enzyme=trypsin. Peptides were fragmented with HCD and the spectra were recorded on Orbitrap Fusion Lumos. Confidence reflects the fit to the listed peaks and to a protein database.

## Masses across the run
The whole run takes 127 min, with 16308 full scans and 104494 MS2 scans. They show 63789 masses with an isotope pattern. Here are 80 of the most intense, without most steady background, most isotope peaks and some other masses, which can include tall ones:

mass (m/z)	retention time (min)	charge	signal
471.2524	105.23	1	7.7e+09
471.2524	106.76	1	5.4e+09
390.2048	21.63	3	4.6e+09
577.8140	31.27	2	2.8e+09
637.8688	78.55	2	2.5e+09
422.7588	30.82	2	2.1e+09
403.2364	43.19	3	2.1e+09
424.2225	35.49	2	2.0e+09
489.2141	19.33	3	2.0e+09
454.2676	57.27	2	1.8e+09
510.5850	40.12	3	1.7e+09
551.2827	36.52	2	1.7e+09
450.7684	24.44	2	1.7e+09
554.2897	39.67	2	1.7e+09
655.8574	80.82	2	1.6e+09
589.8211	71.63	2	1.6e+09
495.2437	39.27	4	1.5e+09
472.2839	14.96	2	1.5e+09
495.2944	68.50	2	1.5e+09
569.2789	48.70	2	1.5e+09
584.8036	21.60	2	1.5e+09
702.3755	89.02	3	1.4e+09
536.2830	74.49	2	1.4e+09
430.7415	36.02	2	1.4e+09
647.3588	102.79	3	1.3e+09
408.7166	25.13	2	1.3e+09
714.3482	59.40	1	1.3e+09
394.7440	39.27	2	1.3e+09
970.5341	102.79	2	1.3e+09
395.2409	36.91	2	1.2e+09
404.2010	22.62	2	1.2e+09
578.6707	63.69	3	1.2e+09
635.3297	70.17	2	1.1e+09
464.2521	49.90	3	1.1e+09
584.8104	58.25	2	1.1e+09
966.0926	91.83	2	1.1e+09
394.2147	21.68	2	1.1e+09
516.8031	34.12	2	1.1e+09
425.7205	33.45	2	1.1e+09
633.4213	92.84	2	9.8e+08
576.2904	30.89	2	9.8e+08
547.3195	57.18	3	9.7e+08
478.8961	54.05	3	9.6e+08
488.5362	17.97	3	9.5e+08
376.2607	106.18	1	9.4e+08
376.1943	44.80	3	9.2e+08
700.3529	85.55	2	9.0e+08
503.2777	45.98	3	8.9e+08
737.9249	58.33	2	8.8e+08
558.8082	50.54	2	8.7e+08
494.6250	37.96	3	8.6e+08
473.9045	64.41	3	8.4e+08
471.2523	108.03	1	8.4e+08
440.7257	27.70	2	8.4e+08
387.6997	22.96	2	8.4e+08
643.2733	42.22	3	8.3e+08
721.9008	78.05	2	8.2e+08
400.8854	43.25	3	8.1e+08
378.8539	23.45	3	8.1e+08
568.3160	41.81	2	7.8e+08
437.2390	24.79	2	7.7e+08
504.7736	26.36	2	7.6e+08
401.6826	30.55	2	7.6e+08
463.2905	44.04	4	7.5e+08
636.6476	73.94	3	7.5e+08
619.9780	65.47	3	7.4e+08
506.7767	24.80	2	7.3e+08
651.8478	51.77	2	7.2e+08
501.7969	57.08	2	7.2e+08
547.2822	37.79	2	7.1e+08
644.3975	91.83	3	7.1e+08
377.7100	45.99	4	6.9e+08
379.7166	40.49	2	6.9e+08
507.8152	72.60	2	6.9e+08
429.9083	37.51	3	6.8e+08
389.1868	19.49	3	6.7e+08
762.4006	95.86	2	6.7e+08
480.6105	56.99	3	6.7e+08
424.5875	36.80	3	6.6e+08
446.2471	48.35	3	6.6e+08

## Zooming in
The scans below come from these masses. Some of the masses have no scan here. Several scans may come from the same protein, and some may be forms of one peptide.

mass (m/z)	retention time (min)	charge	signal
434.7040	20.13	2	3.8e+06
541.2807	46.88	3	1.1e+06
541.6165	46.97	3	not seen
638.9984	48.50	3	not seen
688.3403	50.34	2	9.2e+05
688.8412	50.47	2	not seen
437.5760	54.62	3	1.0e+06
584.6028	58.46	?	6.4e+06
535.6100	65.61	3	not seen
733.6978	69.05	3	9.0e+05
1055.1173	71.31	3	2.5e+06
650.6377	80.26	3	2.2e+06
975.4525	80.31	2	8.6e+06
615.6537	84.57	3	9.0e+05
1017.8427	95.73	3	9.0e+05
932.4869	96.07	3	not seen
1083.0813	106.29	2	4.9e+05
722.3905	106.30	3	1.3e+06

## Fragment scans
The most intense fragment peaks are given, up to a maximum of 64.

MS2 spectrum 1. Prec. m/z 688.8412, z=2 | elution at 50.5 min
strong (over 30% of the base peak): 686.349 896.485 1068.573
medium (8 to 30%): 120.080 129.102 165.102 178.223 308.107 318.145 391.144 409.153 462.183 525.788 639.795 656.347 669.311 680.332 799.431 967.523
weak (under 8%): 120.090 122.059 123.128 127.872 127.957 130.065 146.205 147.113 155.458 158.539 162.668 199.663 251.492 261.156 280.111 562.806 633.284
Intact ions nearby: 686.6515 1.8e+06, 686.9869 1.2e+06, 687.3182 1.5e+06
Peak assignments:
* 147.113 = y1
* 261.156 = y2
* 686.349 = y6
* 799.431 = y7
* 896.485 = y8
* 967.523 = y9
* 1068.573 = y10
* 308.107 = b2
* 409.153 = b3
* 129.102 = y1-H2O
* 525.788 = y10-H2O++
* 391.144 = b3-H2O
* 462.183 = b4-H2O
* 280.111 = a2
* 120.080 = imm F
Assignment: FC(+57.02)TAPLPVNDNK as its M+1 isotope
Assignment confidence: very high, 99%
Other candidates: n/a

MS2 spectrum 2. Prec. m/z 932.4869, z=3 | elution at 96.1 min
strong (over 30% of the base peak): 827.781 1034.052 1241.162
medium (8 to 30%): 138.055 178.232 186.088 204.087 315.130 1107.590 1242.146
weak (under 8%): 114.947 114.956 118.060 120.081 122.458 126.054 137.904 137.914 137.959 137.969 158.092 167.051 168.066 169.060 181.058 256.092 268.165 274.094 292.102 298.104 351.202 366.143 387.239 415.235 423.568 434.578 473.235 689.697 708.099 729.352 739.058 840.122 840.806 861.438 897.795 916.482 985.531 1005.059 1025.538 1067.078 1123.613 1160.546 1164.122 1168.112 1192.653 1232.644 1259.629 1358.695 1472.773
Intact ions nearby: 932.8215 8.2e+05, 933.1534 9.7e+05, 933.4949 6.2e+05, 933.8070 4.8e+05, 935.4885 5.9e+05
Peak assignments:
* 473.235 = y4
* 916.482 = y8
* 1160.546 = y10
* 1259.629 = y11
* 1358.695 = y12
* 985.531 = y17++
* 1034.052 = y18++
* 1107.590 = y19++
* 1164.122 = y20++
* 1192.653 = y21++
* 1241.162 = y22++
* 827.781 = y22+++
* 186.088 = b2
* 315.130 = b3
* 729.352 = b7
* 1025.538 = y18-NH3++
* 1232.644 = y22-NH3++
* 169.060 = b2-NH3
* 298.104 = b3-NH3
* 158.092 = a2
* 268.165 = internal PGL
* 415.235 = internal PGLF
* 120.081 = imm F
Assignment: NAEPGLFPWQALIVVEDTSRVPNDK
Assignment confidence: very high, 99%
Other candidates: n/a

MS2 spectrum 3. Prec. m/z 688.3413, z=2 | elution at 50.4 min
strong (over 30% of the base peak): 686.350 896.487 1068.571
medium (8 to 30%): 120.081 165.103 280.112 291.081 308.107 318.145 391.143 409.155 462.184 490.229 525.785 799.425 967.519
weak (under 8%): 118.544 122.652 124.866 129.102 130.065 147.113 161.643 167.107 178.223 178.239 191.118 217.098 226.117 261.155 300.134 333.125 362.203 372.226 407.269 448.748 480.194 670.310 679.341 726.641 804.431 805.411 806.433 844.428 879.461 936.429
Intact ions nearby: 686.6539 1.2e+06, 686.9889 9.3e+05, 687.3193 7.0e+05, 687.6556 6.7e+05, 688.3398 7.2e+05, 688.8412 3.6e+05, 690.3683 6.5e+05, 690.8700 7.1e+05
Peak assignments:
* 147.113 = y1
* 261.155 = y2
* 490.229 = y4
* 686.350 = y6
* 799.425 = y7
* 896.487 = y8
* 448.748 = y8++
* 967.519 = y9
* 1068.571 = y10
* 308.107 = b2
* 409.155 = b3
* 480.194 = b4
* 129.102 = y1-H2O
* 879.461 = y8-NH3
* 525.785 = y10-H2O++
* 391.143 = b3-H2O
* 462.184 = b4-H2O
* 280.112 = a2
* 679.341 = prec-H2O++
* 333.125 = internal C(+57.02)TA
* 407.269 = internal PLPV
* 120.081 = imm F
Assignment: FC(+57.02)TAPLPVNDNK
Assignment confidence: very high, 99%
Other candidates: n/a

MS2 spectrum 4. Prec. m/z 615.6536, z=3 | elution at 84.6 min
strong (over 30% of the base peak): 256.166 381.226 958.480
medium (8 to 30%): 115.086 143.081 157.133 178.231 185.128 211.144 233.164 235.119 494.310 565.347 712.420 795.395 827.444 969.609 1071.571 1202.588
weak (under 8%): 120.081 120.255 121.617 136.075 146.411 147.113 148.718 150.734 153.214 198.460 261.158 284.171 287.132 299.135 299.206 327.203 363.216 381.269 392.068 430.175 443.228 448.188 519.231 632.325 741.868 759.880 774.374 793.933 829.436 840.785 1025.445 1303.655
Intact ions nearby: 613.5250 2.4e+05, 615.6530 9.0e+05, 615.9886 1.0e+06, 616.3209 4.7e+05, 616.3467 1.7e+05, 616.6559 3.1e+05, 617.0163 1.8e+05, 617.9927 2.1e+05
Peak assignments:
* 147.113 = y1
* 284.171 = y2
* 381.226 = y3
* 494.310 = y4
* 565.347 = y5
* 712.420 = y6
* 827.444 = y7
* 958.480 = y8
* 1071.571 = y9
* 1303.655 = y11
* 759.880 = y14++
* 795.395 = y15++
* 143.081 = b2
* 256.166 = b3
* 327.203 = b4
* 774.374 = b9
* 363.216 = y3-H2O
* 115.086 = a2
* 299.206 = a4
* 157.133 = internal AL-CO
* 185.128 = internal AL
* 211.144 = internal IP
* 235.119 = internal PH
* 120.081 = imm F
Assignment: AALAGGTTMIMDFAIPHK
Assignment confidence: very high, 99%
Other candidates: n/a

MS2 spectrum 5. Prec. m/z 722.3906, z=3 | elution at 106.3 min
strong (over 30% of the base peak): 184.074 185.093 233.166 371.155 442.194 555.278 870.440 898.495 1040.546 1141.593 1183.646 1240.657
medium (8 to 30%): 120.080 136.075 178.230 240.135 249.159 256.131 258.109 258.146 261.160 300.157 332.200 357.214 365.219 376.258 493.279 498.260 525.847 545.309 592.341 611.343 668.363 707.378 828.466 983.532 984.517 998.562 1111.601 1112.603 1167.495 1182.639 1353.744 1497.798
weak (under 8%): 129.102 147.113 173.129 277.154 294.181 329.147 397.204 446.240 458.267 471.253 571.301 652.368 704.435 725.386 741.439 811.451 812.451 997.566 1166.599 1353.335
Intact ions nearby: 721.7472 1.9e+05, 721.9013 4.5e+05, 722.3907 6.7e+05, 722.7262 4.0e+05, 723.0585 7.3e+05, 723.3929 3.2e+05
Peak assignments:
* 147.113 = y1
* 294.181 = y2
* 365.219 = y3
* 493.279 = y4
* 592.341 = y5
* 707.378 = y6
* 870.440 = y7
* 983.532 = y8
* 1040.546 = y9
* 1141.593 = y10
* 571.301 = y10++
* 1240.657 = y11
* 1353.744 = y12
* 1497.798 = y14
* 185.093 = b2
* 256.131 = b3
* 371.155 = b4
* 442.194 = b5
* 555.278 = b6
* 668.363 = b7
* 725.386 = b8
* 1182.639 = b13
* 129.102 = y1-H2O
* 277.154 = y2-NH3
* 240.135 = internal LGS-H2O
* 258.109 = internal AAD
* 258.146 = internal LGS
* 300.157 = internal DAL
* 329.147 = internal AADA
* 357.214 = internal GSLV
* 446.240 = internal VQAF
* 120.080 = imm F
* 136.075 = imm Y
* 1183.646 = b13 M+1
Assignment: (+42.01)-AAADALLGSLVTGLYDVQAFK
Assignment confidence: very high, 99%
Other candidates: n/a

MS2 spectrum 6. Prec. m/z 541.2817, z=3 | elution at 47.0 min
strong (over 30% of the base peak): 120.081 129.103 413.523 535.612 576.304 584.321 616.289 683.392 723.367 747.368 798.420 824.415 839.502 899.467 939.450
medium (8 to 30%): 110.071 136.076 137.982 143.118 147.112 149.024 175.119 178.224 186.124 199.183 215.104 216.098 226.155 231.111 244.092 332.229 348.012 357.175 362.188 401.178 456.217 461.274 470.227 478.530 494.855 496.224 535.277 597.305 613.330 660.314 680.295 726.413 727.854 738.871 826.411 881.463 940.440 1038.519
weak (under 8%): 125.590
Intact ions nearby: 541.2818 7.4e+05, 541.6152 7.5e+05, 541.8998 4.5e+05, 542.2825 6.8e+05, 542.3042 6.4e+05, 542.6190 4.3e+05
Peak assignments:
* 147.112 = y1
* 332.229 = y3
* 461.274 = y4
* 576.304 = y5
* 723.367 = y6
* 362.188 = y6++
* 824.415 = y7
* 939.450 = y8
* 470.227 = y8++
* 1038.519 = y9
* 747.368 = y13++
* 226.155 = b2
* 584.321 = b5
* 683.392 = b6
* 798.420 = b7
* 899.467 = b8
* 129.103 = y1-H2O
* 881.463 = b8-H2O
* 535.277 = prec-H2O+++
* 535.612 = prec-NH3+++
* 186.124 = internal GK
* 215.104 = internal VD
* 120.081 = imm F
Assignment: KPWTAVDTFDEGKK
Assignment confidence: very high, 99%
Other candidates: n/a

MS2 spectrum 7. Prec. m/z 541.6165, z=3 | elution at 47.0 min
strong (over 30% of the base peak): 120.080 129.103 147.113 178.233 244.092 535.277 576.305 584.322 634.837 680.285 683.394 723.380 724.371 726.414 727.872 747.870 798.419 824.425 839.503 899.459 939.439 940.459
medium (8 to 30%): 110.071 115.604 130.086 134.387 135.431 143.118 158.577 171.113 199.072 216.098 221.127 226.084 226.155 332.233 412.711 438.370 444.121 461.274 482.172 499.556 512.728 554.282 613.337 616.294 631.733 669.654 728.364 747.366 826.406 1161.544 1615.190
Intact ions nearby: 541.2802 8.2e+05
Peak assignments:
* 147.113 = y1
* 332.233 = y3
* 461.274 = y4
* 576.305 = y5
* 723.380 = y6
* 824.425 = y7
* 412.711 = y7++
* 939.439 = y8
* 747.366 = y13++
* 226.155 = b2
* 584.322 = b5
* 683.394 = b6
* 798.419 = b7
* 899.459 = b8
* 1161.544 = b10
* 129.103 = y1-H2O
* 130.086 = y1-NH3
* 535.277 = prec-H2O+++
* 143.118 = internal AV-CO
* 171.113 = internal AV
* 120.080 = imm F
* 747.870 = y13++ M+1
Assignment: KPWTAVDTFDEGKK as its M+1 isotope
Assignment confidence: very high, 99%
Other candidates: n/a

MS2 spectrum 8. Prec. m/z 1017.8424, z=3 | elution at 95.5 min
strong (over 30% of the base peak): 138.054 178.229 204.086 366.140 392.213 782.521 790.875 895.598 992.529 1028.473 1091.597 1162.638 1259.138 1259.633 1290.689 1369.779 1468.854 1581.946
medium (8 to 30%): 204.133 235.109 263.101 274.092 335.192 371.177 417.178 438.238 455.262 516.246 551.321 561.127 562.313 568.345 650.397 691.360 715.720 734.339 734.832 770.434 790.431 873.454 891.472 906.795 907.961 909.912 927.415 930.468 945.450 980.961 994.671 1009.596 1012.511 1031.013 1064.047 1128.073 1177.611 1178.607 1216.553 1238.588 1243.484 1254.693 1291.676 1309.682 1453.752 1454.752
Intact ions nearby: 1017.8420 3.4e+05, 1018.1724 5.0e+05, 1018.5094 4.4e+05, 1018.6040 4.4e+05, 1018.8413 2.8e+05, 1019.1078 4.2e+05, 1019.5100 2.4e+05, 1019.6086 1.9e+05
Peak assignments:
* 335.192 = y3
* 392.213 = y4
* 562.313 = y6
* 691.360 = y7
* 790.431 = y8
* 891.472 = y9
* 992.529 = y10
* 1091.597 = y11
* 1162.638 = y12
* 1290.689 = y14
* 1453.752 = y15
* 1012.511 = y20++
* 235.109 = b4++
* 927.415 = b8
* 1028.473 = b9
* 1238.588 = b11
* 909.912 = b16++
* 945.450 = b17++
* 980.961 = b18++
* 873.454 = y9-H2O
* 734.339 = b13-H2O++
* 734.832 = b13-NH3++
* 790.875 = b14-H2O++
* 371.177 = internal PIC(+57.02)
* 1454.752 = y15 M+1
Assignment: HYPANAC(+57.02)LTPIC(+57.02)SLYGAAVTTVEGIGSTK
Assignment confidence: very high, 99%
Other candidates: n/a
Likely interfering peptide: QNLVLVC(+57.02)SQVLPLLLQAK/2 at m/z 1018.60, with b4 455.262, b5 568.345, y8 895.598, y9 994.671, b11 1254.693, y12 1369.779, y13 1468.854, y14 1581.946

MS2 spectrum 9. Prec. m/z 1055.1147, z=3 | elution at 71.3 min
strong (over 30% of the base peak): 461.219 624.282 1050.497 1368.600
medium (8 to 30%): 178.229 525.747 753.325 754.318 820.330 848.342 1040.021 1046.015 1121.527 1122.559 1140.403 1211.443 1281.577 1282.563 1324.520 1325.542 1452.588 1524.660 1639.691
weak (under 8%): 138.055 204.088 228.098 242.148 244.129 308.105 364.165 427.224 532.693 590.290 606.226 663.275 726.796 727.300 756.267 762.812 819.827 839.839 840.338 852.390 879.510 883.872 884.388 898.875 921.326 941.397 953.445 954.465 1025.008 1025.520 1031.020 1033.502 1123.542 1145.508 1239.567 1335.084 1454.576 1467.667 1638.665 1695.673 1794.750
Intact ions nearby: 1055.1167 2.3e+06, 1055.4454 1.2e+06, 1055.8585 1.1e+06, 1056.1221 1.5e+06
Peak assignments:
* 364.165 = y3
* 461.219 = y4
* 624.282 = y5
* 753.325 = y6
* 852.390 = y7
* 953.445 = y8
* 1050.497 = y9
* 525.747 = y9++
* 1121.527 = y10
* 1281.577 = y11
* 1368.600 = y12
* 1467.667 = y13
* 1524.660 = y14
* 1639.691 = y15
* 1335.084 = y24++
* 308.105 = b2
* 1140.403 = b8
* 1211.443 = b9
* 606.226 = b9++
* 1324.520 = b10
* 1452.588 = b11
* 726.796 = b11++
* 1638.665 = b13
* 819.827 = b13++
* 1695.673 = b14
* 848.342 = b14++
* 1794.750 = b15
* 941.397 = b16++
* 839.839 = b14-NH3++
* 242.148 = internal LQ
* 244.129 = internal GVS
* 727.300 = b11++ M+1
* 820.330 = b13++ M+1
* 840.338 = b14-NH3++ M+1
Assignment: FC(+57.02)WC(+57.02)HEGYALQADGVSC(+57.02)APTVEYPC(+57.02)GK as its M+1 isotope
Assignment confidence: very high, 99%
Other candidates: n/a

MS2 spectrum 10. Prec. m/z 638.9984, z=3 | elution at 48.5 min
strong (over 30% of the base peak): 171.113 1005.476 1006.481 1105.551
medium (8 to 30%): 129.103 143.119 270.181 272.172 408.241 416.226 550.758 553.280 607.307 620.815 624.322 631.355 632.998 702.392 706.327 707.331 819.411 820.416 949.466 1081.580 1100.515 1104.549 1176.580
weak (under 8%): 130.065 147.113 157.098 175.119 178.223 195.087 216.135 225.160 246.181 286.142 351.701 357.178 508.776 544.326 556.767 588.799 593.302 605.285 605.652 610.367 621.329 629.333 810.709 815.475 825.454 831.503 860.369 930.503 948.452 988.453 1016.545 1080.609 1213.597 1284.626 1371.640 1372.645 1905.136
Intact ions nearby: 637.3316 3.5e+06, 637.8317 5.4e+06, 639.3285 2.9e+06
Peak assignments:
* 175.119 = y1
* 416.226 = y4
* 544.326 = y5
* 631.355 = y6
* 702.392 = y7
* 351.701 = y7++
* 815.475 = y8
* 408.241 = y8++
* 930.503 = y9
* 825.454 = b7
* 1100.515 = b9
* 550.758 = b9++
* 1213.597 = b10
* 607.307 = b10++
* 1284.626 = b11
* 1371.640 = b12
* 593.302 = y11-H2O++
* 171.113 = a2
* 270.181 = a3
* 632.998 = prec-H2O+++
* 1372.645 = b12 M+1
Assignment: TPVREELC(+57.02)DLASKPGSR
Assignment confidence: very high, 99%
Other candidates: n/a
Likely interfering peptide: VAVGELTDEDVK/2 at m/z 637.83, with y1 147.113, y2 246.181, y6 706.327, y7 819.411, y8 948.452, y9 1005.476, y10 1104.549

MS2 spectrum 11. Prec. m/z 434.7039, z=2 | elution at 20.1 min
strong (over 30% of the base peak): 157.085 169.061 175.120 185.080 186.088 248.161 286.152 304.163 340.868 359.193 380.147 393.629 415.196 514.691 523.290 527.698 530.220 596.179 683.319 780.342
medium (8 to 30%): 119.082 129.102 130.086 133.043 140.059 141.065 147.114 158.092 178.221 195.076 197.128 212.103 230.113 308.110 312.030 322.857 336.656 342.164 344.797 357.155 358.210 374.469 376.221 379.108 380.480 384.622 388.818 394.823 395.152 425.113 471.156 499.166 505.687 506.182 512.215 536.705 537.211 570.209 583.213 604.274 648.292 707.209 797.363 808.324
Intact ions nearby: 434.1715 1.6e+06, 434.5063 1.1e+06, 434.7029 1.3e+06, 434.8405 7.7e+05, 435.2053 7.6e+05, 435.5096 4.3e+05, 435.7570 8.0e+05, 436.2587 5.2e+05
Peak assignments:
* 147.114 = y1
* 248.161 = y2
* 376.221 = y3
* 523.290 = y4
* 683.319 = y5
* 342.164 = y5++
* 797.363 = y6
* 186.088 = b2
* 129.102 = y1-H2O
* 130.086 = y1-NH3
* 358.210 = y3-H2O
* 359.193 = y3-NH3
* 780.342 = y6-NH3
* 169.061 = b2-NH3
* 158.092 = a2
* 537.211 = internal C(+57.02)FQT
* 133.043 = imm C(cam)
Assignment: ANC(+57.02)FQTK
Assignment confidence: very high, 99%
Other candidates: n/a

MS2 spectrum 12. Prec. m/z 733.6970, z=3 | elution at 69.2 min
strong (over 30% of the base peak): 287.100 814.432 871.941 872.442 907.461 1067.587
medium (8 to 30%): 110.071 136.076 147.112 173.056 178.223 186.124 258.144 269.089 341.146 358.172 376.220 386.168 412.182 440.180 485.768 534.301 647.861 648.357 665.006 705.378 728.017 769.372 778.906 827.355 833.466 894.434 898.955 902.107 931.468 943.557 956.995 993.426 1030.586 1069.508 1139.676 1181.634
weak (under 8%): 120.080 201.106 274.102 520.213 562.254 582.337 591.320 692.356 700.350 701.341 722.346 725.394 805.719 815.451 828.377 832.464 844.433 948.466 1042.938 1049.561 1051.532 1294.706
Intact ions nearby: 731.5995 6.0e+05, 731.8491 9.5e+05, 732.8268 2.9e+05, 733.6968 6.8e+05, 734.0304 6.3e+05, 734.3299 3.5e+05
Peak assignments:
* 147.112 = y1
* 376.220 = y3
* 833.466 = y8
* 485.768 = y9++
* 1067.587 = y10
* 534.301 = y10++
* 1181.634 = y11
* 591.320 = y11++
* 1294.706 = y12
* 647.861 = y12++
* 705.378 = y13++
* 778.906 = y14++
* 814.432 = y15++
* 871.941 = y16++
* 907.461 = y17++
* 956.995 = y18++
* 173.056 = b2
* 287.100 = b3
* 386.168 = b4
* 258.144 = y2-NH3
* 898.955 = y17-NH3++
* 269.089 = b3-H2O
* 440.180 = b5-NH3
* 358.172 = a4
* 728.017 = prec-NH3+++
* 110.071 = imm H
* 120.080 = imm F
* 872.442 = y16++ M+1
Assignment: DGNVADAFDINPHSGSIITQK
Assignment confidence: very high, 99%
Other candidates: n/a

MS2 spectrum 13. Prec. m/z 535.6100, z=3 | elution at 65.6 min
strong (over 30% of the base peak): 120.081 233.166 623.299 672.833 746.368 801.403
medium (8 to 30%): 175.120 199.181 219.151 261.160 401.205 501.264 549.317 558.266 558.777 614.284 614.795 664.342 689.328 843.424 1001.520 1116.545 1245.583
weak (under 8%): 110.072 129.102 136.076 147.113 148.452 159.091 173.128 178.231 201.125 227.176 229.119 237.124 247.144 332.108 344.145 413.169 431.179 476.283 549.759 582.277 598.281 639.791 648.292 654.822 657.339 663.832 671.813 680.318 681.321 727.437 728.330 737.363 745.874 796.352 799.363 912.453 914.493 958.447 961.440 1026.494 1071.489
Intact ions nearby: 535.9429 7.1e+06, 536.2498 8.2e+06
Peak assignments:
* 175.120 = y1
* 549.317 = y4
* 664.342 = y5
* 801.403 = y6
* 401.205 = y6++
* 914.493 = y7
* 1001.520 = y8
* 501.264 = y8++
* 1116.545 = y9
* 558.777 = y9++
* 1245.583 = y10
* 623.299 = y10++
* 672.833 = y11++
* 746.368 = y12++
* 261.160 = b2
* 663.832 = y11-H2O++
* 737.363 = y12-H2O++
* 233.166 = a2
* 173.128 = internal SI-CO
* 201.125 = internal SI
* 219.151 = internal FV-CO
* 229.119 = internal VE
* 247.144 = internal FV
* 332.108 = internal EDS
* 344.145 = internal VED
* 431.179 = internal VEDS
* 110.072 = imm H
* 120.081 = imm F
Assignment: LFVEDSIHDQFVR
Assignment confidence: very high, 99%
Other candidates: n/a
Likely interfering peptide: LIVDHNIADYMTAK/3 at m/z 535.28, with y1 147.113, b2 227.176, y6 728.330, y7 799.363, y8 912.453, y9 1026.494

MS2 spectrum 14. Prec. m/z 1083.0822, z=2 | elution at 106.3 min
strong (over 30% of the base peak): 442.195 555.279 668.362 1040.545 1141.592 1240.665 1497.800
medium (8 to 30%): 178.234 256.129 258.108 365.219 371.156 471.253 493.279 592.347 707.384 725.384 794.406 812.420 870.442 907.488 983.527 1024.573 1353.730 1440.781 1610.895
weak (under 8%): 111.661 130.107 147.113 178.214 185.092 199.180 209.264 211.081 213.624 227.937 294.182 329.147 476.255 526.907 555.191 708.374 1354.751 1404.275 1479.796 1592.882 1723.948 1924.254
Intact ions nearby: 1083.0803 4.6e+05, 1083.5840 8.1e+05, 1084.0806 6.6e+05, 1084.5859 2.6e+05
Same neutral mass as scan 5, at another charge and at about the same time. The peaks in common include that scan's y6, y7, y8, y9, y10, y11, y12 and y14.
Peak assignments:
* 147.113 = y1
* 294.182 = y2
* 365.219 = y3
* 493.279 = y4
* 592.347 = y5
* 707.384 = y6
* 870.442 = y7
* 983.527 = y8
* 1040.545 = y9
* 1141.592 = y10
* 1240.665 = y11
* 1353.730 = y12
* 1440.781 = y13
* 1497.800 = y14
* 1610.895 = y15
* 1723.948 = y16
* 185.092 = b2
* 256.129 = b3
* 371.156 = b4
* 442.195 = b5
* 555.279 = b6
* 668.362 = b7
* 725.384 = b8
* 812.420 = b9
* 1024.573 = b11
* 476.255 = y4-NH3
* 1479.796 = y14-H2O
* 1592.882 = y15-H2O
* 794.406 = b9-H2O
* 907.488 = b10-H2O
* 258.108 = internal AAD
* 329.147 = internal AADA
Assignment: (+42.01)-AAADALLGSLVTGLYDVQAFK
Assignment confidence: very high, 99%
Other candidates: n/a

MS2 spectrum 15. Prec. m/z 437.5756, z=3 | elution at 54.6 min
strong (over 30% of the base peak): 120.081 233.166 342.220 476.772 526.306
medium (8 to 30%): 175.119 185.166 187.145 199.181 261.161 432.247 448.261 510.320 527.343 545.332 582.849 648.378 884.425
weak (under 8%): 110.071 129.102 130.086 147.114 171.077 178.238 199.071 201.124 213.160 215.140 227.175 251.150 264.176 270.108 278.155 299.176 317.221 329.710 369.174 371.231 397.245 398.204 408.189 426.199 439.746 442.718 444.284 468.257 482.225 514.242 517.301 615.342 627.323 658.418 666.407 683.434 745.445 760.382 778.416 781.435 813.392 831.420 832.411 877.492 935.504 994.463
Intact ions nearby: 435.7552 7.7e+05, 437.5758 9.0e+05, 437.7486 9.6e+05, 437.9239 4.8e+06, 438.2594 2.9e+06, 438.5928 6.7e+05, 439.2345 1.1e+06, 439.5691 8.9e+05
Peak assignments:
* 175.119 = y1
* 514.242 = y4
* 627.323 = y5
* 813.392 = y7
* 884.425 = y8
* 442.718 = y8++
* 213.160 = b2
* 185.166 = a2
* 110.071 = imm H
Assignment: LVTLAGELSHDR
Assignment confidence: high, 90%
Other candidates: n/a
Likely interfering peptide: ESLIDGIK/2 at m/z 437.75, with y1 147.114, y3 317.221, y4 432.247, y5 545.332, y6 658.418, y7 745.445

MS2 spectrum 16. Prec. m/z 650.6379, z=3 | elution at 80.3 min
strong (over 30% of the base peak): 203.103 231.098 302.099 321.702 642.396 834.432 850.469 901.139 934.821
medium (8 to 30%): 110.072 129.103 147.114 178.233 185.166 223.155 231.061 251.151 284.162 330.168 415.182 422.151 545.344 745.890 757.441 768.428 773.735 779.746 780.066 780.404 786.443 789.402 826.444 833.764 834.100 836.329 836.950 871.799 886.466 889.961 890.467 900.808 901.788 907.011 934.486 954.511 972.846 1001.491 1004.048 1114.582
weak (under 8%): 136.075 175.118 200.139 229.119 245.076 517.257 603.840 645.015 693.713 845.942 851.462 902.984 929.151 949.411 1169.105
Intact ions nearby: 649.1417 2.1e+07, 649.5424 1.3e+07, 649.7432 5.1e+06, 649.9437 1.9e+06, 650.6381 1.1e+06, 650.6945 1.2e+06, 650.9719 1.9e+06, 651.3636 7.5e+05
Peak assignments:
* 175.118 = y1
* 545.344 = y5
* 642.396 = y6
* 321.702 = y6++
* 886.466 = y8
* 1001.491 = y9
* 1114.582 = y10
* 231.061 = b2
* 302.099 = b3
* 415.182 = b4
* 836.329 = b7
* 949.411 = b8
* 422.151 = internal C(+57.02)FN
Assignment: DDAIC(+57.02)FNIDEDPGTVLR
Assignment confidence: very high, 99%
Other candidates: n/a

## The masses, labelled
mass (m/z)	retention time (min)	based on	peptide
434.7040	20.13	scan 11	ANC(+57.02)FQTK
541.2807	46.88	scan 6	KPWTAVDTFDEGKK
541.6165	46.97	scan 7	KPWTAVDTFDEGKK as its M+1 isotope
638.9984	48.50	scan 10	TPVREELC(+57.02)DLASKPGSR
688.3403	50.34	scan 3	FC(+57.02)TAPLPVNDNK
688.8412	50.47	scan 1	FC(+57.02)TAPLPVNDNK as its M+1 isotope
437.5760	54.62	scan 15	LVTLAGELSHDR
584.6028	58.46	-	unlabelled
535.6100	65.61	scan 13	LFVEDSIHDQFVR
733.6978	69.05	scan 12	DGNVADAFDINPHSGSIITQK
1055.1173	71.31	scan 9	FC(+57.02)WC(+57.02)HEGYALQADGVSC(+57.02)APTVEYPC(+57.02)GK as its M+1 isotope
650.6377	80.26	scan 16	DDAIC(+57.02)FNIDEDPGTVLR
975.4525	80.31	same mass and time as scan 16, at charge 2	DDAIC(+57.02)FNIDEDPGTVLR
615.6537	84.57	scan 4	AALAGGTTMIMDFAIPHK
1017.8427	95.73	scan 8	HYPANAC(+57.02)LTPIC(+57.02)SLYGAAVTTVEGIGSTK
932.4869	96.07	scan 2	NAEPGLFPWQALIVVEDTSRVPNDK
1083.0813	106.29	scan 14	(+42.01)-AAADALLGSLVTGLYDVQAFK
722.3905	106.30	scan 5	(+42.01)-AAADALLGSLVTGLYDVQAFK